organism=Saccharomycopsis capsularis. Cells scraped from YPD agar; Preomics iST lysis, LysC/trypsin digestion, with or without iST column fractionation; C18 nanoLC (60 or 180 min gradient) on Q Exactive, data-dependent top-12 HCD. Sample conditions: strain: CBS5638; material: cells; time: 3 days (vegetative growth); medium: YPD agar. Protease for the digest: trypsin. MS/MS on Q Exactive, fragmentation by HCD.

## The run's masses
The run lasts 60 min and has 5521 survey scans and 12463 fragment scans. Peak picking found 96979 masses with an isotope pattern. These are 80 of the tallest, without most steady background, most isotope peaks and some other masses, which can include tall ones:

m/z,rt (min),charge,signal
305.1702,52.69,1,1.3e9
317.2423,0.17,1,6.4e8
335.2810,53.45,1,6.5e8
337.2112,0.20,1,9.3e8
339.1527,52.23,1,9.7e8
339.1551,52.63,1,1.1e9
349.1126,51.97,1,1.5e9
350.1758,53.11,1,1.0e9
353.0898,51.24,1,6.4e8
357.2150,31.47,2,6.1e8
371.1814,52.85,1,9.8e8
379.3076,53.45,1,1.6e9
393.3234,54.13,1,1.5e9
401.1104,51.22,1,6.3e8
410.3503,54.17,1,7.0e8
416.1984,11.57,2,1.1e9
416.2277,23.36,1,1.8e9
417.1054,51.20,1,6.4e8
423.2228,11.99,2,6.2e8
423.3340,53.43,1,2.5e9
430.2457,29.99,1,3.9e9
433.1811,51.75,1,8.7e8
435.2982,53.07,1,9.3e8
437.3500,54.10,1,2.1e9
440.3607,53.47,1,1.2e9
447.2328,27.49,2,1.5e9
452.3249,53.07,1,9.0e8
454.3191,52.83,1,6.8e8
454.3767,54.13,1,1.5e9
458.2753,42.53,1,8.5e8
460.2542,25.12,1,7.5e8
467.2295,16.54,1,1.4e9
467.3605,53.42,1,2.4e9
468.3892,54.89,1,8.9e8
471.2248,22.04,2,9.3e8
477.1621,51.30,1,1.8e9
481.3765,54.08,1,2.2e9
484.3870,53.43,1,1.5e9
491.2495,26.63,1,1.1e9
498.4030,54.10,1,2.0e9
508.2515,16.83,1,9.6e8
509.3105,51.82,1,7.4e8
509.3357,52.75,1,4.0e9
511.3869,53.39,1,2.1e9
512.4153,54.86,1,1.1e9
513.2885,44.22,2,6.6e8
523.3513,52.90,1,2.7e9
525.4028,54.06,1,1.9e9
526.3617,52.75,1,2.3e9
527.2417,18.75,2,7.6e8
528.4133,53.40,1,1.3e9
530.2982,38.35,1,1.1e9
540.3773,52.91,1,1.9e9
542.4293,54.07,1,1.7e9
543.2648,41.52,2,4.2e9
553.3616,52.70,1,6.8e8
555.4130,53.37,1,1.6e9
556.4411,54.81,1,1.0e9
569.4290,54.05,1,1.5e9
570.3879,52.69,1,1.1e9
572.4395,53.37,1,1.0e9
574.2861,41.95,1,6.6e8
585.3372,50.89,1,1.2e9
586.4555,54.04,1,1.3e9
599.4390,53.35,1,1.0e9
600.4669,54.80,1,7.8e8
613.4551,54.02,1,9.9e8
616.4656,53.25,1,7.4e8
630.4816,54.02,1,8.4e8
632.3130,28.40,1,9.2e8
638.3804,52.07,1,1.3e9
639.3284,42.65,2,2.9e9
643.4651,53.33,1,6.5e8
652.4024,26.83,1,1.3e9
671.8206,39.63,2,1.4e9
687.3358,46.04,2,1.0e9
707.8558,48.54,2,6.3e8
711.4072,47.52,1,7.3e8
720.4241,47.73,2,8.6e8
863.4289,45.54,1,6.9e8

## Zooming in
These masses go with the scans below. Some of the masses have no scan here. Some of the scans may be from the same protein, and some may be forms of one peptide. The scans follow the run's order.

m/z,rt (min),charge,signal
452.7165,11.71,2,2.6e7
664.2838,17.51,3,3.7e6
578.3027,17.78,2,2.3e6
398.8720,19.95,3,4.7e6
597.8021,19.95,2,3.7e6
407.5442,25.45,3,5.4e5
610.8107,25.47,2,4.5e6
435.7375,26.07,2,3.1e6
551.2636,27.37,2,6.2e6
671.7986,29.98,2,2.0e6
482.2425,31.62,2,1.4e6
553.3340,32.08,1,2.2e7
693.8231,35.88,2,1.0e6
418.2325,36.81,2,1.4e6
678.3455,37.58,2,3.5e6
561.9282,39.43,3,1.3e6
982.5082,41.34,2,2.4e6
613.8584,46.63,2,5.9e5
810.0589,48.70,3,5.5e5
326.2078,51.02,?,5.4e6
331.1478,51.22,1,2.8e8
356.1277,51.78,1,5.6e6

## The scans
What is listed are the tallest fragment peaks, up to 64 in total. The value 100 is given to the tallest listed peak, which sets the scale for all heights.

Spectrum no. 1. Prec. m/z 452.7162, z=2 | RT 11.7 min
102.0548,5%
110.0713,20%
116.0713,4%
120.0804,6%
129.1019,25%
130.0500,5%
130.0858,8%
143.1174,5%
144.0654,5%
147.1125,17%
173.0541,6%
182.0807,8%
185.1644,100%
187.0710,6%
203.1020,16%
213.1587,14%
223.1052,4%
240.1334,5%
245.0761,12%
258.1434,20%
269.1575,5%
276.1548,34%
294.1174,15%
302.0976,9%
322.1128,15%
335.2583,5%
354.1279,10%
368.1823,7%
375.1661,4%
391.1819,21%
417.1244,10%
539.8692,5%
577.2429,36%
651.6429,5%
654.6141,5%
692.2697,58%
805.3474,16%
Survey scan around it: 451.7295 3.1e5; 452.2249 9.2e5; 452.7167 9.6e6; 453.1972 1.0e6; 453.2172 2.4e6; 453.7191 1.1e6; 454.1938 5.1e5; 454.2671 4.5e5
Rank 1: not identified

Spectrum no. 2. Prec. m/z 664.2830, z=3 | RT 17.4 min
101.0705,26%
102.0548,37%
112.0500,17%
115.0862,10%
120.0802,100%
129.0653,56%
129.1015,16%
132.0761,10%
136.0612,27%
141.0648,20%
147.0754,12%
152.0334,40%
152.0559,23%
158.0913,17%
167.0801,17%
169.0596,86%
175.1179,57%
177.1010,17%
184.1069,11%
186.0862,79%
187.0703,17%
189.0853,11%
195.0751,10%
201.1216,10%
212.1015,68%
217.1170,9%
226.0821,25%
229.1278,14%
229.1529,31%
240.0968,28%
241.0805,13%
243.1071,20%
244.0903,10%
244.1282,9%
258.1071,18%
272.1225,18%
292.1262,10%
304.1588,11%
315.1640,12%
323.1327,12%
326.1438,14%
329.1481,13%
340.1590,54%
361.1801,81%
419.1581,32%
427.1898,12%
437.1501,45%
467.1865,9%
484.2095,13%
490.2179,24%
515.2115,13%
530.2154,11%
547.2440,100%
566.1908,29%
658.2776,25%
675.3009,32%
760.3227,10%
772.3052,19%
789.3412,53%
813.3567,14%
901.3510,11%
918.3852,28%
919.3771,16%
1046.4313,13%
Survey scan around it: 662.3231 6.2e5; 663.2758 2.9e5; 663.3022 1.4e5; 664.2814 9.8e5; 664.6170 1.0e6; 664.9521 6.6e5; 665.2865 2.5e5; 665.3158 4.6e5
Rank 1: TTTNNNNSYM[Oxidation]TGDLESGR
Estimated confidence: low
Fragment annotation:
101.0705,26% [unknown]
102.0548,37% [immonium E]
112.0500,17% [unknown]
115.0862,10% [unknown]
120.0802,100% [unknown]
129.0653,56% [unknown]
129.1015,16% [unknown]
132.0761,10% [unknown]
136.0612,27% [unknown]
141.0648,20% [unknown]
147.0754,12% [unknown]
152.0334,40% [unknown]
152.0559,23% [unknown]
158.0913,17% [y1-NH3]
167.0801,17% [unknown]
169.0596,86% [unknown]
175.1179,57% [y1]
177.1010,17% [unknown]
184.1069,11% [unknown]
186.0862,79% [unknown]
187.0703,17% [unknown]
189.0853,11% [unknown]
195.0751,10% [unknown]
201.1216,10% [unknown]
212.1015,68% [unknown]
217.1170,9% [unknown]
226.0821,25% [unknown]
229.1278,14% [unknown]
229.1529,31% [unknown]
240.0968,28% [unknown]
241.0805,13% [unknown]
243.1071,20% [unknown]
244.0903,10% [unknown]
244.1282,9% [unknown]
258.1071,18% [unknown]
272.1225,18% [unknown]
292.1262,10% [unknown]
304.1588,11% [unknown]
315.1640,12% [unknown]
323.1327,12% [unknown]
326.1438,14% [unknown]
329.1481,13% [unknown]
340.1590,54% [unknown]
361.1801,81% [unknown]
419.1581,32% [unknown]
427.1898,12% [unknown]
437.1501,45% [unknown]
467.1865,9% [unknown]
484.2095,13% [unknown]
490.2179,24% [unknown]
515.2115,13% [b5-NH3]
530.2154,11% [unknown]
547.2440,100% [unknown]
566.1908,29% [unknown]
658.2776,25% [parent-H2O 3+]
675.3009,32% [unknown]
760.3227,10% [b7]
772.3052,19% [unknown]
789.3412,53% [unknown]
813.3567,14% [unknown]
901.3510,11% [unknown]
918.3852,28% [unknown]
919.3771,16% [unknown]
1046.4313,13% [unknown]

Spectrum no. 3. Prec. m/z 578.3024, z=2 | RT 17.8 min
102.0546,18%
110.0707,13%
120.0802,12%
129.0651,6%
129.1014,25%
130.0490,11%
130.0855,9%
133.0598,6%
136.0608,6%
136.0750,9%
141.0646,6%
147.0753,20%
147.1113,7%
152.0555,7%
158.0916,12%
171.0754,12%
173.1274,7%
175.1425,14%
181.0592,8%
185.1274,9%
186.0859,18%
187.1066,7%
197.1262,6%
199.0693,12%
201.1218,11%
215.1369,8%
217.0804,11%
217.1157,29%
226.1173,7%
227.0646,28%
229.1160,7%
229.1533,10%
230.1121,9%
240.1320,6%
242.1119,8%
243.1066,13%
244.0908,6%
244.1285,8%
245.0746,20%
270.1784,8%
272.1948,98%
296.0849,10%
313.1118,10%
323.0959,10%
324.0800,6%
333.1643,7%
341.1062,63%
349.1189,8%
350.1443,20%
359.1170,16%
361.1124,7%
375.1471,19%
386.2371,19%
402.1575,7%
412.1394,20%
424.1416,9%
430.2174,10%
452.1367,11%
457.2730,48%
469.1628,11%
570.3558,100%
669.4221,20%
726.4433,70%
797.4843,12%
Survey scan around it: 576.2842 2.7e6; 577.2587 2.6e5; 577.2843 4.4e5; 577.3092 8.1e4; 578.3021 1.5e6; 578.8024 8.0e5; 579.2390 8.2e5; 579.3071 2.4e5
Rank 1: EDNAGVIVNPK
Estimated confidence: high
Fragment annotation:
102.0546,18% [a1]
110.0707,13% [unknown]
120.0802,12% [unknown]
129.0651,6% [int. AG]
129.1014,25% [y1-H2O]
130.0490,11% [unknown]
130.0855,9% [y1-NH3]
133.0598,6% [unknown]
136.0608,6% [unknown]
136.0750,9% [unknown]
141.0646,6% [unknown]
147.0753,20% [unknown]
147.1113,7% [y1]
152.0555,7% [unknown]
158.0916,12% [int. NA-CO]
171.0754,12% [unknown]
173.1274,7% [unknown]
175.1425,14% [unknown]
181.0592,8% [unknown]
185.1274,9% [unknown]
186.0859,18% [int. NA]
187.1066,7% [unknown]
197.1262,6% [unknown]
199.0693,12% [unknown]
201.1218,11% [unknown]
215.1369,8% [unknown]
217.0804,11% [a2]
217.1157,29% [unknown]
226.1173,7% [unknown]
227.0646,28% [b2-H2O]
229.1160,7% [unknown]
229.1533,10% [unknown]
230.1121,9% [unknown]
240.1320,6% [unknown]
242.1119,8% [unknown]
243.1066,13% [int. NAG]
244.0908,6% [unknown]
244.1285,8% [unknown]
245.0746,20% [b2]
270.1784,8% [int. GVI]
272.1948,98% [unknown]
296.0849,10% [unknown]
313.1118,10% [unknown]
323.0959,10% [unknown]
324.0800,6% [unknown]
333.1643,7% [unknown]
341.1062,63% [b3-H2O]
349.1189,8% [unknown]
350.1443,20% [unknown]
359.1170,16% [b3]
361.1124,7% [unknown]
375.1471,19% [unknown]
386.2371,19% [unknown]
402.1575,7% [unknown]
412.1394,20% [b4-H2O]
424.1416,9% [unknown]
430.2174,10% [unknown]
452.1367,11% [unknown]
457.2730,48% [y4]
469.1628,11% [b5-H2O]
570.3558,100% [y5]
669.4221,20% [y6]
726.4433,70% [y7]
797.4843,12% [y8]

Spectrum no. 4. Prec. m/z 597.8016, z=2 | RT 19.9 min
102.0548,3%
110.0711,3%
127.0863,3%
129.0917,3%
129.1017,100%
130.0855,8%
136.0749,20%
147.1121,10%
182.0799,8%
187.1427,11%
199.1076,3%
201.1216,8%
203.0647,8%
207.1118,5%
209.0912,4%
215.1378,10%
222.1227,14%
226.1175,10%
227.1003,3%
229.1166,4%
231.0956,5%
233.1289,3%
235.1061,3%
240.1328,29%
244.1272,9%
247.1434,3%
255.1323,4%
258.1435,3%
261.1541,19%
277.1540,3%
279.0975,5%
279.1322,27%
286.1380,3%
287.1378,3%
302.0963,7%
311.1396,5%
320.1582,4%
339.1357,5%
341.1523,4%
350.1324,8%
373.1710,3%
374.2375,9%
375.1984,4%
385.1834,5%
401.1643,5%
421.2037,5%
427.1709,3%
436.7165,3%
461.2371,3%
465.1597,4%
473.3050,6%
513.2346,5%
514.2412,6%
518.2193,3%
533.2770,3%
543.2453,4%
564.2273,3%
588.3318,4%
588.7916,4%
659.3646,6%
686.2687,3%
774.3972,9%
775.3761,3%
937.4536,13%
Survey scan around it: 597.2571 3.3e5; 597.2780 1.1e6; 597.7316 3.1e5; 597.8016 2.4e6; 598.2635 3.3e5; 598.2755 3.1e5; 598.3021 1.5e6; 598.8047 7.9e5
Rank 1: EKYDADVLNK
Estimated confidence: high
Fragment annotation:
102.0548,3% [a1]
110.0711,3% [unknown]
127.0863,3% [unknown]
129.0917,3% [unknown]
129.1017,100% [y1-H2O]
130.0855,8% [y1-NH3]
136.0749,20% [immonium Y]
147.1121,10% [y1]
182.0799,8% [unknown]
187.1427,11% [unknown]
199.1076,3% [unknown]
201.1216,8% [unknown]
203.0647,8% [unknown]
207.1118,5% [unknown]
209.0912,4% [unknown]
215.1378,10% [unknown]
222.1227,14% [unknown]
226.1175,10% [unknown]
227.1003,3% [unknown]
229.1166,4% [unknown]
231.0956,5% [unknown]
233.1289,3% [unknown]
235.1061,3% [unknown]
240.1328,29% [b2-H2O]
244.1272,9% [y2-NH3]
247.1434,3% [unknown]
255.1323,4% [unknown]
258.1435,3% [b2]
261.1541,19% [y2]
277.1540,3% [unknown]
279.0975,5% [unknown]
279.1322,27% [unknown]
286.1380,3% [int. ADV]
287.1378,3% [unknown]
302.0963,7% [int. DAD]
311.1396,5% [unknown]
320.1582,4% [unknown]
339.1357,5% [unknown]
341.1523,4% [unknown]
350.1324,8% [int. YDA]
373.1710,3% [unknown]
374.2375,9% [y3]
375.1984,4% [unknown]
385.1834,5% [unknown]
401.1643,5% [int. DADV]
421.2037,5% [b3]
427.1709,3% [unknown]
436.7165,3% [unknown]
461.2371,3% [unknown]
465.1597,4% [int. YDAD]
473.3050,6% [y4]
513.2346,5% [unknown]
514.2412,6% [unknown]
518.2193,3% [b4-H2O]
533.2770,3% [y9 2+]
543.2453,4% [unknown]
564.2273,3% [unknown]
588.3318,4% [y5]
588.7916,4% [parent-H2O 2+]
659.3646,6% [y6]
686.2687,3% [unknown]
774.3972,9% [y7]
775.3761,3% [unknown]
937.4536,13% [y8]

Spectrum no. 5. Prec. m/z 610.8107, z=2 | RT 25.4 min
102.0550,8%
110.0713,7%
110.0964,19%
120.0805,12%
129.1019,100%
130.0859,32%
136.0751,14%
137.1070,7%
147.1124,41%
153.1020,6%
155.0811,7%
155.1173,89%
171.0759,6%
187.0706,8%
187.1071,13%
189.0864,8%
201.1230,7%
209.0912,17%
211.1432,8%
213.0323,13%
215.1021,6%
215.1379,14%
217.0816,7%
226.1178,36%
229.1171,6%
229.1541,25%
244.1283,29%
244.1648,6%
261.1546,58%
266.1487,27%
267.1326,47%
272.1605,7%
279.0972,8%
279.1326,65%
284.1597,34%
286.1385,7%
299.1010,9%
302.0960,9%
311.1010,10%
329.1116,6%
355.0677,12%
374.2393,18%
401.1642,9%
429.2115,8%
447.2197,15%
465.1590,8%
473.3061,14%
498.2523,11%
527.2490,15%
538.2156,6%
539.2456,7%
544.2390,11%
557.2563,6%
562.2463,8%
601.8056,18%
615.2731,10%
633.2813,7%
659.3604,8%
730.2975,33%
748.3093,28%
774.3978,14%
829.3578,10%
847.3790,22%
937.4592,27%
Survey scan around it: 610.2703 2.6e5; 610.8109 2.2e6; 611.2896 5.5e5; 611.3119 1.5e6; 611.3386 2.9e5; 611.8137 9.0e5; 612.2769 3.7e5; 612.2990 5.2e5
Compared with scan 4, the neutral mass is about 26.02 Da heavier. The peaks in common include scan 4's y1, y2, y3, y4, y6, y7 and y8. Shifted by that mass: scan 4's b2 to 284.1597, b3 to 447.2197.
Rank 1: [Delta:H(2)C(2)]-EKYDADVLNK
Estimated confidence: fairly high
Fragment annotation:
102.0550,8% [immonium E]
110.0713,7% [unknown]
110.0964,19% [unknown]
120.0805,12% [unknown]
129.1019,100% [y1-H2O]
130.0859,32% [y1-NH3]
136.0751,14% [immonium Y]
137.1070,7% [unknown]
147.1124,41% [y1]
153.1020,6% [unknown]
155.0811,7% [unknown]
155.1173,89% [unknown]
171.0759,6% [unknown]
187.0706,8% [int. DA]
187.1071,13% [int. DV-CO]
189.0864,8% [unknown]
201.1230,7% [unknown]
209.0912,17% [unknown]
211.1432,8% [unknown]
213.0323,13% [unknown]
215.1021,6% [int. DV]
215.1379,14% [unknown]
217.0816,7% [unknown]
226.1178,36% [unknown]
229.1171,6% [unknown]
229.1541,25% [unknown]
244.1283,29% [y2-NH3]
244.1648,6% [unknown]
261.1546,58% [y2]
266.1487,27% [b2-H2O]
267.1326,47% [b2-NH3]
272.1605,7% [unknown]
279.0972,8% [int. YD]
279.1326,65% [unknown]
284.1597,34% [b2]
286.1385,7% [int. ADV]
299.1010,9% [unknown]
302.0960,9% [int. DAD]
311.1010,10% [unknown]
329.1116,6% [unknown]
355.0677,12% [unknown]
374.2393,18% [y3]
401.1642,9% [int. DADV]
429.2115,8% [b3-H2O]
447.2197,15% [b3]
465.1590,8% [int. YDAD]
473.3061,14% [y4]
498.2523,11% [unknown]
527.2490,15% [unknown]
538.2156,6% [unknown]
539.2456,7% [unknown]
544.2390,11% [b4-H2O]
557.2563,6% [unknown]
562.2463,8% [b4]
601.8056,18% [parent-H2O 2+]
615.2731,10% [b5-H2O]
633.2813,7% [b5]
659.3604,8% [y6]
730.2975,33% [b6-H2O]
748.3093,28% [b6]
774.3978,14% [y7]
829.3578,10% [b7-H2O]
847.3790,22% [b7]
937.4592,27% [y8]

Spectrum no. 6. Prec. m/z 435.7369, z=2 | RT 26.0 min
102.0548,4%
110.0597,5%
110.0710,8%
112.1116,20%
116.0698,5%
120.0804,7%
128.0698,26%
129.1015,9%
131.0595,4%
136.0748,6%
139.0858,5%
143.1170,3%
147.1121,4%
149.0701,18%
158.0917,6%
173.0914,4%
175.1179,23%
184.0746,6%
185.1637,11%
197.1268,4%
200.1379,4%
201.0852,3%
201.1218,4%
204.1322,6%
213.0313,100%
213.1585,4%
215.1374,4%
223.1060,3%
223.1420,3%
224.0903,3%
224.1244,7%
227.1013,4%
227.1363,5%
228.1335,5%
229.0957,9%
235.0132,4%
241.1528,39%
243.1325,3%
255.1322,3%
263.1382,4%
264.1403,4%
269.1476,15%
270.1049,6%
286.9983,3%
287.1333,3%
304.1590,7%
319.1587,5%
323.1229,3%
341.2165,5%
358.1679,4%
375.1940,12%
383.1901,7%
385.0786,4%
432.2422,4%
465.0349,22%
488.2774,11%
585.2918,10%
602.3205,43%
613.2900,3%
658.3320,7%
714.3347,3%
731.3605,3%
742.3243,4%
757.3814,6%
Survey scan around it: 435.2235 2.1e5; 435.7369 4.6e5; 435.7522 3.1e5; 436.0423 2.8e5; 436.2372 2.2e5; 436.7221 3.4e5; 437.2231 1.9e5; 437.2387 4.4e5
Rank 1: [Delta:H(2)C(2)]-LENLAER
Estimated confidence: fairly high
Fragment annotation:
102.0548,4% [immonium E]
110.0597,5% [unknown]
110.0710,8% [unknown]
112.1116,20% [a1]
116.0698,5% [unknown]
120.0804,7% [unknown]
128.0698,26% [unknown]
129.1015,9% [unknown]
131.0595,4% [unknown]
136.0748,6% [unknown]
139.0858,5% [unknown]
143.1170,3% [unknown]
147.1121,4% [unknown]
149.0701,18% [unknown]
158.0917,6% [y1-NH3]
173.0914,4% [unknown]
175.1179,23% [y1]
184.0746,6% [unknown]
185.1637,11% [unknown]
197.1268,4% [unknown]
200.1379,4% [unknown]
201.0852,3% [unknown]
201.1218,4% [unknown]
204.1322,6% [unknown]
213.0313,100% [unknown]
213.1585,4% [unknown]
215.1374,4% [unknown]
223.1060,3% [unknown]
223.1420,3% [unknown]
224.0903,3% [unknown]
224.1244,7% [unknown]
227.1013,4% [unknown]
227.1363,5% [unknown]
228.1335,5% [unknown]
229.0957,9% [unknown]
235.0132,4% [unknown]
241.1528,39% [a2]
243.1325,3% [unknown]
255.1322,3% [unknown]
263.1382,4% [unknown]
264.1403,4% [unknown]
269.1476,15% [b2]
270.1049,6% [unknown]
286.9983,3% [unknown]
287.1333,3% [y2-NH3]
304.1590,7% [y2]
319.1587,5% [unknown]
323.1229,3% [unknown]
341.2165,5% [unknown]
358.1679,4% [y3-NH3]
375.1940,12% [y3]
383.1901,7% [b3]
385.0786,4% [unknown]
432.2422,4% [unknown]
465.0349,22% [unknown]
488.2774,11% [y4]
585.2918,10% [y5-NH3]
602.3205,43% [y5]
613.2900,3% [unknown]
658.3320,7% [unknown]
714.3347,3% [y6-NH3]
731.3605,3% [y6]
742.3243,4% [unknown]
757.3814,6% [unknown]

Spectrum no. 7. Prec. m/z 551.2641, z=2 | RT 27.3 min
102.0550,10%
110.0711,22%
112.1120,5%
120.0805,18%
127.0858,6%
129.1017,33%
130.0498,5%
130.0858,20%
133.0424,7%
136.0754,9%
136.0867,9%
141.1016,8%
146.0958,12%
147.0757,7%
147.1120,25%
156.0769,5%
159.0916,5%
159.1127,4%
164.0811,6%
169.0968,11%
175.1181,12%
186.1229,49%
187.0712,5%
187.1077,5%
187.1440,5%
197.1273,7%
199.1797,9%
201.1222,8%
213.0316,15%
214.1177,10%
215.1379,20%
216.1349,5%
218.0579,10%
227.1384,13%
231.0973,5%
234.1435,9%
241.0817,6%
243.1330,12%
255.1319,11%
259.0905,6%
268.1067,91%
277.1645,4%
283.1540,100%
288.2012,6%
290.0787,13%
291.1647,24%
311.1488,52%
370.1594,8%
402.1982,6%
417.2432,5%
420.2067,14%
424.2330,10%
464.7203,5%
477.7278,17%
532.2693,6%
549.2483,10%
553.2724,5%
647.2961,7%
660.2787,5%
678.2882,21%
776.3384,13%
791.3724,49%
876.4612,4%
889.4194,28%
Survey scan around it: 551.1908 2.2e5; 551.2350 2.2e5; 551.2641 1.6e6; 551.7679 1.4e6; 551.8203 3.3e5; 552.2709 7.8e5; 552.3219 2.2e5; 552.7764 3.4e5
Rank 1: [Delta:H(2)C(2)]-FHIEEEGSK
Estimated confidence: fairly high
Fragment annotation:
102.0550,10% [immonium E]
110.0711,22% [immonium H]
112.1120,5% [unknown]
120.0805,18% [immonium F]
127.0858,6% [unknown]
129.1017,33% [y1-H2O]
130.0498,5% [unknown]
130.0858,20% [y1-NH3]
133.0424,7% [unknown]
136.0754,9% [unknown]
136.0867,9% [unknown]
141.1016,8% [unknown]
146.0958,12% [a1]
147.0757,7% [unknown]
147.1120,25% [y1]
156.0769,5% [unknown]
159.0916,5% [unknown]
159.1127,4% [unknown]
164.0811,6% [unknown]
169.0968,11% [unknown]
175.1181,12% [unknown]
186.1229,49% [unknown]
187.0712,5% [int. EG]
187.1077,5% [unknown]
187.1440,5% [unknown]
197.1273,7% [unknown]
199.1797,9% [unknown]
201.1222,8% [unknown]
213.0316,15% [unknown]
214.1177,10% [unknown]
215.1379,20% [int. IE-CO]
216.1349,5% [y2-H2O]
218.0579,10% [unknown]
227.1384,13% [unknown]
231.0973,5% [int. EE-CO]
234.1435,9% [y2]
241.0817,6% [int. EE-H2O]
243.1330,12% [int. IE]
255.1319,11% [unknown]
259.0905,6% [int. EE]
268.1067,91% [unknown]
277.1645,4% [unknown]
283.1540,100% [a2]
288.2012,6% [unknown]
290.0787,13% [unknown]
291.1647,24% [y3]
311.1488,52% [b2]
370.1594,8% [unknown]
402.1982,6% [y4-H2O]
417.2432,5% [unknown]
420.2067,14% [y4]
424.2330,10% [b3]
464.7203,5% [y8 2+]
477.7278,17% [unknown]
532.2693,6% [unknown]
549.2483,10% [y5]
553.2724,5% [b4]
647.2961,7% [unknown]
660.2787,5% [y6-H2O]
678.2882,21% [y6]
776.3384,13% [unknown]
791.3724,49% [y7]
876.4612,4% [unknown]
889.4194,28% [unknown]

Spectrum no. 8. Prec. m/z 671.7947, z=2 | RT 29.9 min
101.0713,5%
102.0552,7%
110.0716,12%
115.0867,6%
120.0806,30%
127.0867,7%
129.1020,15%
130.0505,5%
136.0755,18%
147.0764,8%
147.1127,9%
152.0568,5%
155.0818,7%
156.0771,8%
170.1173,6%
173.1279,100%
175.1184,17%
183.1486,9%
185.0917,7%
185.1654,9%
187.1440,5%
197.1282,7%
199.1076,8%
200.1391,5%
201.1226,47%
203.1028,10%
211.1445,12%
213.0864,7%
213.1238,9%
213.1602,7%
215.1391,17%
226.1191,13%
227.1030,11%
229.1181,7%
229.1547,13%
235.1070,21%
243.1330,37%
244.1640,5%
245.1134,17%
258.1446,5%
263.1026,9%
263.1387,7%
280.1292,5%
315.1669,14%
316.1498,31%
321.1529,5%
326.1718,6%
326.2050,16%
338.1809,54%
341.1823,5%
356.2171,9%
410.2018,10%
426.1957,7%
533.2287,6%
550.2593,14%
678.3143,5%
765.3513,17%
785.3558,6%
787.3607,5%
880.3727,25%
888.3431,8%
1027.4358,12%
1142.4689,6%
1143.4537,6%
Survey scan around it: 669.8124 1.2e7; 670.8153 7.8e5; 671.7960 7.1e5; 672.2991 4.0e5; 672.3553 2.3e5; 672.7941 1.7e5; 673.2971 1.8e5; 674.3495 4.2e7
Rank 1: SLDFN[Deamidated]SQPDYR
Estimated confidence: high
Fragment annotation:
101.0713,5% [immonium Q]
102.0552,7% [unknown]
110.0716,12% [unknown]
115.0867,6% [unknown]
120.0806,30% [immonium F]
127.0867,7% [unknown]
129.1020,15% [unknown]
130.0505,5% [unknown]
136.0755,18% [immonium Y]
147.0764,8% [unknown]
147.1127,9% [unknown]
152.0568,5% [unknown]
155.0818,7% [unknown]
156.0771,8% [unknown]
170.1173,6% [unknown]
173.1279,100% [a2]
175.1184,17% [y1]
183.1486,9% [unknown]
185.0917,7% [int. PD-CO]
185.1654,9% [unknown]
187.1440,5% [unknown]
197.1282,7% [unknown]
199.1076,8% [unknown]
200.1391,5% [unknown]
201.1226,47% [b2]
203.1028,10% [unknown]
211.1445,12% [unknown]
213.0864,7% [int. PD]
213.1238,9% [unknown]
213.1602,7% [unknown]
215.1391,17% [unknown]
226.1191,13% [int. QP]
227.1030,11% [unknown]
229.1181,7% [int. LD]
229.1547,13% [unknown]
235.1070,21% [int. DF-CO]
243.1330,37% [unknown]
244.1640,5% [unknown]
245.1134,17% [unknown]
258.1446,5% [unknown]
263.1026,9% [int. DF]
263.1387,7% [unknown]
280.1292,5% [unknown]
315.1669,14% [unknown]
316.1498,31% [b3]
321.1529,5% [y2-NH3]
326.1718,6% [unknown]
326.2050,16% [unknown]
338.1809,54% [y2]
341.1823,5% [unknown]
356.2171,9% [unknown]
410.2018,10% [unknown]
426.1957,7% [unknown]
533.2287,6% [y4-NH3]
550.2593,14% [y4]
678.3143,5% [y5]
765.3513,17% [y6]
785.3558,6% [unknown]
787.3607,5% [unknown]
880.3727,25% [y7]
888.3431,8% [unknown]
1027.4358,12% [y8]
1142.4689,6% [y9]
1143.4537,6% [unknown]

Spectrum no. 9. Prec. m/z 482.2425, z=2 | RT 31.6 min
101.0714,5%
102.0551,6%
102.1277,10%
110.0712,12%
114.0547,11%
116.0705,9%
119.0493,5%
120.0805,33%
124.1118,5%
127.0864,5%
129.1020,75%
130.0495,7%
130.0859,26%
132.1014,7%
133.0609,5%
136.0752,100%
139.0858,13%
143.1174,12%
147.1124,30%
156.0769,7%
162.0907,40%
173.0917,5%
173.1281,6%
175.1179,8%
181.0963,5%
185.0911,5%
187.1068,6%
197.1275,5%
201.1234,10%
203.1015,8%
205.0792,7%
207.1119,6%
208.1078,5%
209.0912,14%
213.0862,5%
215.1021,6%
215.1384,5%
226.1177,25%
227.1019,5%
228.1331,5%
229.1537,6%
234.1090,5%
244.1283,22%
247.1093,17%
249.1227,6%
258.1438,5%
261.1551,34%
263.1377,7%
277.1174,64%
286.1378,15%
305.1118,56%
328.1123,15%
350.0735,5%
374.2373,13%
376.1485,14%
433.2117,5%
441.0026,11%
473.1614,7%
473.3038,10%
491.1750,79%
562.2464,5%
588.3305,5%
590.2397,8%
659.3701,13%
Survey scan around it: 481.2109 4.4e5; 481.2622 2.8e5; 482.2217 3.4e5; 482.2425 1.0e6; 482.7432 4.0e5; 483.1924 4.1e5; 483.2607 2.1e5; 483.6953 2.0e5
Compared with scan 5, the neutral mass is about 257.14 Da lighter. Recurring here: that scan's y1, y2, y3, y4 and y6. Shifted by that mass: scan 5's b4 to 305.1118 (b2 here), b5 to 376.1485 (b3 here), b6 to 491.1750 (b4 here), b7 to 590.2397 (b5 here).
Rank 1: [Delta:H(2)C(2)]-YDADVLNK
Estimated confidence: fairly high
Fragment annotation:
101.0714,5% [unknown]
102.0551,6% [unknown]
102.1277,10% [unknown]
110.0712,12% [unknown]
114.0547,11% [unknown]
116.0705,9% [unknown]
119.0493,5% [unknown]
120.0805,33% [unknown]
124.1118,5% [unknown]
127.0864,5% [unknown]
129.1020,75% [y1-H2O]
130.0495,7% [unknown]
130.0859,26% [y1-NH3]
132.1014,7% [unknown]
133.0609,5% [unknown]
136.0752,100% [immonium Y]
139.0858,13% [unknown]
143.1174,12% [unknown]
147.1124,30% [y1]
156.0769,7% [unknown]
162.0907,40% [a1]
173.0917,5% [unknown]
173.1281,6% [unknown]
175.1179,8% [unknown]
181.0963,5% [unknown]
185.0911,5% [unknown]
187.1068,6% [int. DV-CO]
197.1275,5% [unknown]
201.1234,10% [unknown]
203.1015,8% [unknown]
205.0792,7% [unknown]
207.1119,6% [unknown]
208.1078,5% [unknown]
209.0912,14% [unknown]
213.0862,5% [unknown]
215.1021,6% [int. DV]
215.1384,5% [unknown]
226.1177,25% [unknown]
227.1019,5% [unknown]
228.1331,5% [int. LN]
229.1537,6% [unknown]
234.1090,5% [unknown]
244.1283,22% [y2-NH3]
247.1093,17% [unknown]
249.1227,6% [unknown]
258.1438,5% [unknown]
261.1551,34% [y2]
263.1377,7% [unknown]
277.1174,64% [a2]
286.1378,15% [int. ADV]
305.1118,56% [b2]
328.1123,15% [unknown]
350.0735,5% [unknown]
374.2373,13% [y3]
376.1485,14% [b3]
433.2117,5% [unknown]
441.0026,11% [unknown]
473.1614,7% [b4-H2O]
473.3038,10% [y4]
491.1750,79% [b4]
562.2464,5% [a5]
588.3305,5% [y5]
590.2397,8% [b5]
659.3701,13% [y6]

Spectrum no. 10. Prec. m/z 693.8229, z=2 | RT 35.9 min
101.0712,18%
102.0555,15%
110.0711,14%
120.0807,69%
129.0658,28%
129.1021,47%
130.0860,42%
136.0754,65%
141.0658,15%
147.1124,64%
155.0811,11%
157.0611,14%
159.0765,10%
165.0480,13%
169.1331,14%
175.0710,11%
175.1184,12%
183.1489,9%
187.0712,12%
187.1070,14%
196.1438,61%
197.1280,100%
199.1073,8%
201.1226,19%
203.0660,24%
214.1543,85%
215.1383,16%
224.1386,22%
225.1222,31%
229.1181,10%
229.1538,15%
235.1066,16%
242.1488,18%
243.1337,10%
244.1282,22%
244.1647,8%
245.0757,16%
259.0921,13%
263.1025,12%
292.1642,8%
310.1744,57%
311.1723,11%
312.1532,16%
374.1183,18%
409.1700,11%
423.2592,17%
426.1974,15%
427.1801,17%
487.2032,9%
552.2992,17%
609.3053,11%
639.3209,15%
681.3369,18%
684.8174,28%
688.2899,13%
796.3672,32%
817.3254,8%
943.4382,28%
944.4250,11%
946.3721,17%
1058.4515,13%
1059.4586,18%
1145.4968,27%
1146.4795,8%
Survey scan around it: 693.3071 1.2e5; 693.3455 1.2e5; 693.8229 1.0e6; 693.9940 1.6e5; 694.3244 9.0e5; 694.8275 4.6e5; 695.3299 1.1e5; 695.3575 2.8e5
Rank 1: QLSDFDEELYK
Estimated confidence: high
Fragment annotation:
101.0712,18% [a1]
102.0555,15% [immonium E]
110.0711,14% [unknown]
120.0807,69% [immonium F]
129.0658,28% [unknown]
129.1021,47% [y1-H2O]
130.0860,42% [y1-NH3]
136.0754,65% [immonium Y]
141.0658,15% [unknown]
147.1124,64% [y1]
155.0811,11% [unknown]
157.0611,14% [unknown]
159.0765,10% [unknown]
165.0480,13% [unknown]
169.1331,14% [unknown]
175.0710,11% [int. SD-CO]
175.1184,12% [unknown]
183.1489,9% [unknown]
187.0712,12% [unknown]
187.1070,14% [unknown]
196.1438,61% [unknown]
197.1280,100% [unknown]
199.1073,8% [unknown]
201.1226,19% [int. LS]
203.0660,24% [int. SD]
214.1543,85% [a2]
215.1383,16% [int. EL-CO]
224.1386,22% [b2-H2O]
225.1222,31% [b2-NH3]
229.1181,10% [unknown]
229.1538,15% [unknown]
235.1066,16% [int. DF-CO]
242.1488,18% [b2]
243.1337,10% [int. EL]
244.1282,22% [unknown]
244.1647,8% [unknown]
245.0757,16% [int. DE]
259.0921,13% [int. EE]
263.1025,12% [int. DF]
292.1642,8% [y2-H2O]
310.1744,57% [y2]
311.1723,11% [b3-H2O]
312.1532,16% [b3-NH3]
374.1183,18% [int. DEE]
409.1700,11% [unknown]
423.2592,17% [y3]
426.1974,15% [b4-H2O]
427.1801,17% [b4-NH3]
487.2032,9% [int. DEEL]
552.2992,17% [y4]
609.3053,11% [unknown]
639.3209,15% [unknown]
681.3369,18% [y5]
684.8174,28% [parent-H2O 2+]
688.2899,13% [b6-H2O]
796.3672,32% [y6]
817.3254,8% [b7-H2O]
943.4382,28% [y7]
944.4250,11% [unknown]
946.3721,17% [b8-H2O]
1058.4515,13% [y8]
1059.4586,18% [b9-H2O]
1145.4968,27% [y9]
1146.4795,8% [unknown]

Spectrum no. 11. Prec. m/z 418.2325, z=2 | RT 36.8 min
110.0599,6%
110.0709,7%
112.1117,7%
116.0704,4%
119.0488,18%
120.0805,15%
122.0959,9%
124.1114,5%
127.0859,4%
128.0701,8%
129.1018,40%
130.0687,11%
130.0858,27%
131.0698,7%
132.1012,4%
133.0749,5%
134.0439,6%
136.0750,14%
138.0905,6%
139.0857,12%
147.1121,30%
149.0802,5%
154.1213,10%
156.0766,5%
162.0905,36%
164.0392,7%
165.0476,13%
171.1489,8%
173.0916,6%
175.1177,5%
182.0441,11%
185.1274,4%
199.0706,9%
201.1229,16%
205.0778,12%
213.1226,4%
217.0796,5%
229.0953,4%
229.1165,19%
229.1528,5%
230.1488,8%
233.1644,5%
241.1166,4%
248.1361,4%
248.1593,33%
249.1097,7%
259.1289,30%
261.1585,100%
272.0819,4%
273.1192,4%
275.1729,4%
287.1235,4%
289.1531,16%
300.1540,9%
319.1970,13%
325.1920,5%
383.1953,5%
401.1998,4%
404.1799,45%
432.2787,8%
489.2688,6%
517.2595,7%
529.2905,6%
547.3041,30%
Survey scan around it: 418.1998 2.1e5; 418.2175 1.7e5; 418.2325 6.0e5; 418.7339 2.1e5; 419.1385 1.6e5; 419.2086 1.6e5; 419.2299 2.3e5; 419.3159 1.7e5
Rank 1: [Delta:H(2)C(2)]-YVDLATK
Estimated confidence: fairly high
Fragment annotation:
110.0599,6% [unknown]
110.0709,7% [unknown]
112.1117,7% [unknown]
116.0704,4% [unknown]
119.0488,18% [unknown]
120.0805,15% [unknown]
122.0959,9% [unknown]
124.1114,5% [unknown]
127.0859,4% [unknown]
128.0701,8% [unknown]
129.1018,40% [y1-H2O]
130.0687,11% [unknown]
130.0858,27% [y1-NH3]
131.0698,7% [unknown]
132.1012,4% [unknown]
133.0749,5% [unknown]
134.0439,6% [unknown]
136.0750,14% [immonium Y]
138.0905,6% [unknown]
139.0857,12% [unknown]
147.1121,30% [y1]
149.0802,5% [unknown]
154.1213,10% [unknown]
156.0766,5% [unknown]
162.0905,36% [a1]
164.0392,7% [unknown]
165.0476,13% [unknown]
171.1489,8% [unknown]
173.0916,6% [int. AT]
175.1177,5% [unknown]
182.0441,11% [unknown]
185.1274,4% [int. LA]
199.0706,9% [unknown]
201.1229,16% [int. DL-CO]
205.0778,12% [unknown]
213.1226,4% [unknown]
217.0796,5% [unknown]
229.0953,4% [unknown]
229.1165,19% [int. DL]
229.1528,5% [unknown]
230.1488,8% [y2-H2O]
233.1644,5% [unknown]
241.1166,4% [unknown]
248.1361,4% [unknown]
248.1593,33% [y2]
249.1097,7% [unknown]
259.1289,30% [unknown]
261.1585,100% [a2]
272.0819,4% [unknown]
273.1192,4% [unknown]
275.1729,4% [unknown]
287.1235,4% [unknown]
289.1531,16% [b2]
300.1540,9% [int. DLA]
319.1970,13% [y3]
325.1920,5% [unknown]
383.1953,5% [unknown]
401.1998,4% [int. DLAT]
404.1799,45% [b3]
432.2787,8% [y4]
489.2688,6% [a4]
517.2595,7% [b4]
529.2905,6% [y5-H2O]
547.3041,30% [y5]

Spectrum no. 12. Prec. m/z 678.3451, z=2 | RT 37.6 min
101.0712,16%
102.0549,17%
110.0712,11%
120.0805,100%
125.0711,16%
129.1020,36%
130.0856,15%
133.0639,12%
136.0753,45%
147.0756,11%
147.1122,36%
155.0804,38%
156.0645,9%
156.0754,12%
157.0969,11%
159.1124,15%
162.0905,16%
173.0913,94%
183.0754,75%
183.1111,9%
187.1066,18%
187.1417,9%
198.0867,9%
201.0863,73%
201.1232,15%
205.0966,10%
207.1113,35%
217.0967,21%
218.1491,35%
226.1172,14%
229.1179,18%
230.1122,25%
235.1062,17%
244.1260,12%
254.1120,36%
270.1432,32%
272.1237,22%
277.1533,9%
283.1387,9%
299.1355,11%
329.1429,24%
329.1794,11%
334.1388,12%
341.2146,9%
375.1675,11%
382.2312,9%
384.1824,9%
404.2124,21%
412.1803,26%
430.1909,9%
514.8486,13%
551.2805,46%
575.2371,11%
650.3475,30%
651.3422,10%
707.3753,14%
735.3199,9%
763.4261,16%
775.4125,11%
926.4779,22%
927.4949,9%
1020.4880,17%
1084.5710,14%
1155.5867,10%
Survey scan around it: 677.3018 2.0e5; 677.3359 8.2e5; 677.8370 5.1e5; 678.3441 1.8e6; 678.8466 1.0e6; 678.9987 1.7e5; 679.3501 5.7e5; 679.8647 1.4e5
Rank 1: [Delta:H(2)C(2)]-SASGTYIVFGEAK
Estimated confidence: low
Next best: [Delta:H(2)C(2)]-SSAGTYIVFGEAK, very low
Fragment annotation (best match):
101.0712,16% [unknown]
102.0549,17% [immonium E]
110.0712,11% [unknown]
120.0805,100% [immonium F]
125.0711,16% [unknown]
129.1020,36% [y1-H2O]
130.0856,15% [y1-NH3]
133.0639,12% [unknown]
136.0753,45% [immonium Y]
147.0756,11% [unknown]
147.1122,36% [y1]
155.0804,38% [unknown]
156.0645,9% [unknown]
156.0754,12% [unknown]
157.0969,11% [a2]
159.1124,15% [unknown]
162.0905,16% [unknown]
173.0913,94% [unknown]
183.0754,75% [unknown]
183.1111,9% [unknown]
187.1066,18% [unknown]
187.1417,9% [unknown]
198.0867,9% [unknown]
201.0863,73% [unknown]
201.1232,15% [y2-NH3]
205.0966,10% [unknown]
207.1113,35% [unknown]
217.0967,21% [unknown]
218.1491,35% [y2]
226.1172,14% [unknown]
229.1179,18% [unknown]
230.1122,25% [unknown]
235.1062,17% [unknown]
244.1260,12% [a3]
254.1120,36% [b3-H2O]
270.1432,32% [unknown]
272.1237,22% [b3]
277.1533,9% [unknown]
283.1387,9% [unknown]
299.1355,11% [unknown]
329.1429,24% [b4]
329.1794,11% [y3-H2O]
334.1388,12% [int. FGE]
341.2146,9% [unknown]
375.1675,11% [unknown]
382.2312,9% [unknown]
384.1824,9% [unknown]
404.2124,21% [y4]
412.1803,26% [b5-H2O]
430.1909,9% [b5]
514.8486,13% [unknown]
551.2805,46% [y5]
575.2371,11% [unknown]
650.3475,30% [y6]
651.3422,10% [unknown]
707.3753,14% [unknown]
735.3199,9% [unknown]
763.4261,16% [y7]
775.4125,11% [unknown]
926.4779,22% [unknown]
927.4949,9% [unknown]
1020.4880,17% [unknown]
1084.5710,14% [y10]
1155.5867,10% [unknown]

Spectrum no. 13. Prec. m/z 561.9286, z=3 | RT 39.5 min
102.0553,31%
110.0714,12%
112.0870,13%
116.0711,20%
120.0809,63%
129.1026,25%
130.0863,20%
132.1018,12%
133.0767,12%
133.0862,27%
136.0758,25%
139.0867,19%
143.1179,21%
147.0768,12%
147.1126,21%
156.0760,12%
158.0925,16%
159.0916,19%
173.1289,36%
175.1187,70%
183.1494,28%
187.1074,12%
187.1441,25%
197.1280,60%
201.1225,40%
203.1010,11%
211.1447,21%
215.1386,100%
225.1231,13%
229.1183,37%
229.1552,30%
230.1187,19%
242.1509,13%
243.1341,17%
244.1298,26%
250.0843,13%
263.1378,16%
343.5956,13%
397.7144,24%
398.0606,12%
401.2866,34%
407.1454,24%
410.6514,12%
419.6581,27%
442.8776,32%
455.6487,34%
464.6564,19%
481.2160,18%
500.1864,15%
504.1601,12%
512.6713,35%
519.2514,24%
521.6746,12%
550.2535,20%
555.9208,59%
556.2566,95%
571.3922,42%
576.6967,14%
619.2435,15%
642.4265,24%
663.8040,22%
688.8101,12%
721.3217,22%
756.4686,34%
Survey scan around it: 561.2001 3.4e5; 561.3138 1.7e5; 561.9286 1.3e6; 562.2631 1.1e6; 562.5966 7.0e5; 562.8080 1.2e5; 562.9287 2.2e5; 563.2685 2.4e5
Rank 1: ELDSAMAGDNAGILLR + a potassium ion in place of a proton (+37.956 Da) (site open)
Estimated confidence: fairly high
Fragment annotation:
102.0553,31% [a1]
110.0714,12% [unknown]
112.0870,13% [immonium R-NH3]
116.0711,20% [unknown]
120.0809,63% [unknown]
129.1026,25% [unknown]
130.0863,20% [unknown]
132.1018,12% [unknown]
133.0767,12% [unknown]
133.0862,27% [unknown]
136.0758,25% [unknown]
139.0867,19% [unknown]
143.1179,21% [unknown]
147.0768,12% [unknown]
147.1126,21% [unknown]
156.0760,12% [unknown]
158.0925,16% [y1-NH3]
159.0916,19% [unknown]
173.1289,36% [unknown]
175.1187,70% [y1]
183.1494,28% [unknown]
187.1074,12% [unknown]
187.1441,25% [unknown]
197.1280,60% [unknown]
201.1225,40% [unknown]
203.1010,11% [unknown]
211.1447,21% [unknown]
215.1386,100% [a2]
225.1231,13% [b2-H2O]
229.1183,37% [unknown]
229.1552,30% [unknown]
230.1187,19% [unknown]
242.1509,13% [int. AGI]
243.1341,17% [b2]
244.1298,26% [unknown]
250.0843,13% [unknown]
263.1378,16% [unknown]
343.5956,13% [unknown]
397.7144,24% [unknown]
398.0606,12% [unknown]
401.2866,34% [y3]
407.1454,24% [unknown]
410.6514,12% [unknown]
419.6581,27% [unknown]
442.8776,32% [y13 3+]
455.6487,34% [unknown]
464.6564,19% [unknown]
481.2160,18% [y14 3+]
500.1864,15% [unknown]
504.1601,12% [unknown]
512.6713,35% [unknown]
519.2514,24% [y10 2+]
521.6746,12% [unknown]
550.2535,20% [unknown]
555.9208,59% [parent-H2O 3+]
556.2566,95% [parent-NH3 3+]
571.3922,42% [y5]
576.6967,14% [unknown]
619.2435,15% [unknown]
642.4265,24% [y6]
663.8040,22% [y13 2+]
688.8101,12% [unknown]
721.3217,22% [y14 2+]
756.4686,34% [y7]

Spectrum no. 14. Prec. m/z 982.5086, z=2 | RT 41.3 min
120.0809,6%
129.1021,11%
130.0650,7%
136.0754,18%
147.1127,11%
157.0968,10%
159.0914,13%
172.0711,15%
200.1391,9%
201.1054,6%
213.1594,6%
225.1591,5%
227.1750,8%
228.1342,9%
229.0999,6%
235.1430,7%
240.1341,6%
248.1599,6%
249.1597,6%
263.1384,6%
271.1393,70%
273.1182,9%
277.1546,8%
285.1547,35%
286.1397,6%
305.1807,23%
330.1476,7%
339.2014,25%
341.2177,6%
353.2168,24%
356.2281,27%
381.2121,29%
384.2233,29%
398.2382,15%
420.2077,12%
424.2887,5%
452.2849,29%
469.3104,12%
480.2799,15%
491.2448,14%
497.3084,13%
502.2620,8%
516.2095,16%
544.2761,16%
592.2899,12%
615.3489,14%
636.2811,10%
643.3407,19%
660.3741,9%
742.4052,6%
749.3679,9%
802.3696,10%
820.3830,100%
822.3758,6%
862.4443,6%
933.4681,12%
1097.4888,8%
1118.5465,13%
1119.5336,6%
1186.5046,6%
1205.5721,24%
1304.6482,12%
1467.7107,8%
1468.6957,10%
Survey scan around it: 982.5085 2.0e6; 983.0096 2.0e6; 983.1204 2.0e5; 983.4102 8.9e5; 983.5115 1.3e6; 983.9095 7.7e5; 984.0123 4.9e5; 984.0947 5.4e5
Rank 1: INGISYTVDDLLGINNDK
Estimated confidence: low
Fragment annotation:
120.0809,6% [unknown]
129.1021,11% [y1-H2O]
130.0650,7% [unknown]
136.0754,18% [immonium Y]
147.1127,11% [y1]
157.0968,10% [unknown]
159.0914,13% [unknown]
172.0711,15% [unknown]
200.1391,9% [a2]
201.1054,6% [unknown]
213.1594,6% [unknown]
225.1591,5% [unknown]
227.1750,8% [unknown]
228.1342,9% [b2]
229.0999,6% [unknown]
235.1430,7% [unknown]
240.1341,6% [unknown]
248.1599,6% [unknown]
249.1597,6% [unknown]
263.1384,6% [unknown]
271.1393,70% [unknown]
273.1182,9% [unknown]
277.1546,8% [unknown]
285.1547,35% [b3]
286.1397,6% [unknown]
305.1807,23% [unknown]
330.1476,7% [unknown]
339.2014,25% [unknown]
341.2177,6% [unknown]
353.2168,24% [unknown]
356.2281,27% [unknown]
381.2121,29% [b4-NH3]
384.2233,29% [unknown]
398.2382,15% [b4]
420.2077,12% [unknown]
424.2887,5% [unknown]
452.2849,29% [unknown]
469.3104,12% [unknown]
480.2799,15% [unknown]
491.2448,14% [unknown]
497.3084,13% [unknown]
502.2620,8% [unknown]
516.2095,16% [unknown]
544.2761,16% [unknown]
592.2899,12% [unknown]
615.3489,14% [unknown]
636.2811,10% [unknown]
643.3407,19% [unknown]
660.3741,9% [unknown]
742.4052,6% [unknown]
749.3679,9% [b7]
802.3696,10% [unknown]
820.3830,100% [unknown]
822.3758,6% [unknown]
862.4443,6% [unknown]
933.4681,12% [unknown]
1097.4888,8% [unknown]
1118.5465,13% [unknown]
1119.5336,6% [unknown]
1186.5046,6% [unknown]
1205.5721,24% [unknown]
1304.6482,12% [b12]
1467.7107,8% [unknown]
1468.6957,10% [unknown]

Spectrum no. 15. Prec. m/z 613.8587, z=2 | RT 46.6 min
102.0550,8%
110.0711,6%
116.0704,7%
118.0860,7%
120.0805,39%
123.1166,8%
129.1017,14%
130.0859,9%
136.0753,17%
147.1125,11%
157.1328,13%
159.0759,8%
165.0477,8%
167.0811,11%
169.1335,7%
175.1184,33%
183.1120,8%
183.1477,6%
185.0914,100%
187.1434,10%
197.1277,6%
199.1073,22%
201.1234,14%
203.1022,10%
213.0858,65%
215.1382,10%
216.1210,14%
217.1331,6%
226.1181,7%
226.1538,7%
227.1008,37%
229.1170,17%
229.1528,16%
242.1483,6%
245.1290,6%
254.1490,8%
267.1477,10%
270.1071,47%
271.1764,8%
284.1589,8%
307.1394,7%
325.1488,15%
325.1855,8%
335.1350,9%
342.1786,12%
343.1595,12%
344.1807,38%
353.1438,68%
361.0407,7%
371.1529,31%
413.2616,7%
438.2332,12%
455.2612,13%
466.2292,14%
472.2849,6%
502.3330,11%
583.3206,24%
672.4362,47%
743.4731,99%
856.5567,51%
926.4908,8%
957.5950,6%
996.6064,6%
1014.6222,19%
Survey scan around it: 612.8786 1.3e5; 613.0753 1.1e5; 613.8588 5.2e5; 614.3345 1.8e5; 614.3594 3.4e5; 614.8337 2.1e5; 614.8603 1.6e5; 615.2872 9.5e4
Rank 1: [Delta:H(2)C(2)]-DAGTIAGLTILR
Estimated confidence: fairly high
Fragment annotation:
102.0550,8% [unknown]
110.0711,6% [unknown]
116.0704,7% [unknown]
118.0860,7% [unknown]
120.0805,39% [unknown]
123.1166,8% [unknown]
129.1017,14% [unknown]
130.0859,9% [unknown]
136.0753,17% [unknown]
147.1125,11% [unknown]
157.1328,13% [unknown]
159.0759,8% [int. GT]
165.0477,8% [unknown]
167.0811,11% [unknown]
169.1335,7% [unknown]
175.1184,33% [y1]
183.1120,8% [unknown]
183.1477,6% [unknown]
185.0914,100% [a2]
187.1434,10% [int. TI-CO]
197.1277,6% [int. TI-H2O]
199.1073,22% [unknown]
201.1234,14% [unknown]
203.1022,10% [unknown]
213.0858,65% [b2]
215.1382,10% [int. TI]
216.1210,14% [unknown]
217.1331,6% [unknown]
226.1181,7% [unknown]
226.1538,7% [unknown]
227.1008,37% [unknown]
229.1170,17% [unknown]
229.1528,16% [unknown]
242.1483,6% [int. IAG]
245.1290,6% [unknown]
254.1490,8% [unknown]
267.1477,10% [unknown]
270.1071,47% [b3]
271.1764,8% [y2-NH3]
284.1589,8% [unknown]
307.1394,7% [unknown]
325.1488,15% [unknown]
325.1855,8% [unknown]
335.1350,9% [unknown]
342.1786,12% [unknown]
343.1595,12% [a4]
344.1807,38% [unknown]
353.1438,68% [b4-H2O]
361.0407,7% [unknown]
371.1529,31% [b4]
413.2616,7% [unknown]
438.2332,12% [unknown]
455.2612,13% [unknown]
466.2292,14% [b5-H2O]
472.2849,6% [unknown]
502.3330,11% [y4]
583.3206,24% [unknown]
672.4362,47% [y6]
743.4731,99% [y7]
856.5567,51% [y8]
926.4908,8% [unknown]
957.5950,6% [y9]
996.6064,6% [y10-H2O]
1014.6222,19% [y10]

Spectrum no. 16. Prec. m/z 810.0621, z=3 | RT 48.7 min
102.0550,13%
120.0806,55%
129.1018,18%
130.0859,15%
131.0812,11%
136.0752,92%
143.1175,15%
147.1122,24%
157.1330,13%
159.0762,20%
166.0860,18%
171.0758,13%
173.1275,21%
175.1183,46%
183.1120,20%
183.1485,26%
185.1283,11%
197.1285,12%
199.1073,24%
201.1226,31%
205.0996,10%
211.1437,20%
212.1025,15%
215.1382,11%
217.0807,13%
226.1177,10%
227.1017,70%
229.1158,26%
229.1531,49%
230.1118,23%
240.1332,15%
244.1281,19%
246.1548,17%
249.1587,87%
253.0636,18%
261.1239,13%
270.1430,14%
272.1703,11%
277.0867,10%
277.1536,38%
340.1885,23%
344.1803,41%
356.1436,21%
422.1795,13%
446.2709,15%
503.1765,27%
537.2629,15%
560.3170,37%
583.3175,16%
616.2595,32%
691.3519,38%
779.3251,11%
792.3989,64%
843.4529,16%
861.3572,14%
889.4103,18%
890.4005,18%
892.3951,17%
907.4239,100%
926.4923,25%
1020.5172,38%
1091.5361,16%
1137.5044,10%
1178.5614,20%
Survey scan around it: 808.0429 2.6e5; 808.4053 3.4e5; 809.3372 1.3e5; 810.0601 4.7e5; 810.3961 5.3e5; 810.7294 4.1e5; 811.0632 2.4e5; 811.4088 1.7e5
Rank 1: TYPE[Methyl]E[Methyl]MISTGISAIDTMNSIAR
Estimated confidence: medium
Fragment annotation:
102.0550,13% [unknown]
120.0806,55% [unknown]
129.1018,18% [unknown]
130.0859,15% [unknown]
131.0812,11% [unknown]
136.0752,92% [immonium Y]
143.1175,15% [unknown]
147.1122,24% [unknown]
157.1330,13% [unknown]
159.0762,20% [unknown]
166.0860,18% [unknown]
171.0758,13% [unknown]
173.1275,21% [unknown]
175.1183,46% [y1]
183.1120,20% [unknown]
183.1485,26% [unknown]
185.1283,11% [unknown]
197.1285,12% [unknown]
199.1073,24% [unknown]
201.1226,31% [unknown]
205.0996,10% [unknown]
211.1437,20% [unknown]
212.1025,15% [unknown]
215.1382,11% [unknown]
217.0807,13% [unknown]
226.1177,10% [unknown]
227.1017,70% [unknown]
229.1158,26% [unknown]
229.1531,49% [unknown]
230.1118,23% [unknown]
240.1332,15% [unknown]
244.1281,19% [unknown]
246.1548,17% [y2]
249.1587,87% [unknown]
253.0636,18% [unknown]
261.1239,13% [unknown]
270.1430,14% [unknown]
272.1703,11% [unknown]
277.0867,10% [unknown]
277.1536,38% [unknown]
340.1885,23% [unknown]
344.1803,41% [unknown]
356.1436,21% [unknown]
422.1795,13% [unknown]
446.2709,15% [y4]
503.1765,27% [unknown]
537.2629,15% [y10-H2O 2+]
560.3170,37% [y5]
583.3175,16% [unknown]
616.2595,32% [unknown]
691.3519,38% [y6]
779.3251,11% [b6]
792.3989,64% [y7]
843.4529,16% [unknown]
861.3572,14% [unknown]
889.4103,18% [y8-H2O]
890.4005,18% [y8-NH3]
892.3951,17% [b7]
907.4239,100% [y8]
926.4923,25% [unknown]
1020.5172,38% [y9]
1091.5361,16% [y10]
1137.5044,10% [b10]
1178.5614,20% [y11]

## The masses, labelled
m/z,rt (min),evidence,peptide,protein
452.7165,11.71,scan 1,not assigned,-
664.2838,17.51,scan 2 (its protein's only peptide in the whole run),TTTNNNNSYM[Oxidation]TGDLESGR (uncertain),"Nucleoside transmembrane transporter (A0AAV5QVE4), if the peptide is right (rests on one peptide)"
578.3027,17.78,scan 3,EDNAGVIVNPK,L17A (A0AAV5QMY5)
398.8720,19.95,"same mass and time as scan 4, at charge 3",EKYDADVLNK,Ribosomal 60S subunit protein L11B (A0AAV5QGG4)
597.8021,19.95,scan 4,EKYDADVLNK,Ribosomal 60S subunit protein L11B (A0AAV5QGG4)
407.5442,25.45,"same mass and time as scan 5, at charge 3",[Delta:H(2)C(2)]-EKYDADVLNK,Ribosomal 60S subunit protein L11B (A0AAV5QGG4)
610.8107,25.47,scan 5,[Delta:H(2)C(2)]-EKYDADVLNK,Ribosomal 60S subunit protein L11B (A0AAV5QGG4)
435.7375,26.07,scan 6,[Delta:H(2)C(2)]-LENLAER,Nascent polypeptide-associated complex subunit alpha (A0AAV5QST2)
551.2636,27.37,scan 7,[Delta:H(2)C(2)]-FHIEEEGSK,Phosphoglycerate kinase (A0AAV5QN90)
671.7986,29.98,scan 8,SLDFN[Deamidated]SQPDYR,"Ketol-acid reductoisomerase, mitochondrial (A0AAV5QJB1)"
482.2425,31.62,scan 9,[Delta:H(2)C(2)]-YDADVLNK,Ribosomal 60S subunit protein L11B (A0AAV5QGG4)
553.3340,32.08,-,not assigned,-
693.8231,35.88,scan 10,QLSDFDEELYK,serine--tRNA ligase (A0AAV5QRX1)
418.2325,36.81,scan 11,[Delta:H(2)C(2)]-YVDLATK,Ribosomal 40S subunit protein S5 (A0AAV5QI87)
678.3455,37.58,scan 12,[Delta:H(2)C(2)]-SASGTYIVFGEAK (uncertain),"Nascent polypeptide-associated complex subunit alpha (A0AAV5QST2), if the peptide is right"
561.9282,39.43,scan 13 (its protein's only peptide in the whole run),"ELDSAMAGDNAGILLR and a potassium ion in place of a proton (+37.956 Da), position not fixed by the fragments",Elongation factor Tu (A0AAV5QQH5) (rests on one peptide)
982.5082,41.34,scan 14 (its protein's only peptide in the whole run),INGISYTVDDLLGINNDK (only a guess),"PSD1, if the peptide is right (rests on one peptide)"
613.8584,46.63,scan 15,[Delta:H(2)C(2)]-DAGTIAGLTILR,Endoplasmic reticulum chaperone BIP (A0AAV5QRU0)
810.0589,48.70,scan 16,TYPE[Methyl]E[Methyl]MISTGISAIDTMNSIAR (uncertain),"Vacuolar proton pump subunit B (A0AAV5QN39), if the peptide is right"
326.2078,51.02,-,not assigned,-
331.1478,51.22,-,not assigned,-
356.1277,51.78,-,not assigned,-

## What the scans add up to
- Scans 4, 5 and 9: 2 peptides of Ribosomal 60S subunit protein L11B (DASC09_010790, A0AAV5QGG4, Saccharomycopsis crataegensis). These scans cover residues 183-192 of its 193 residues.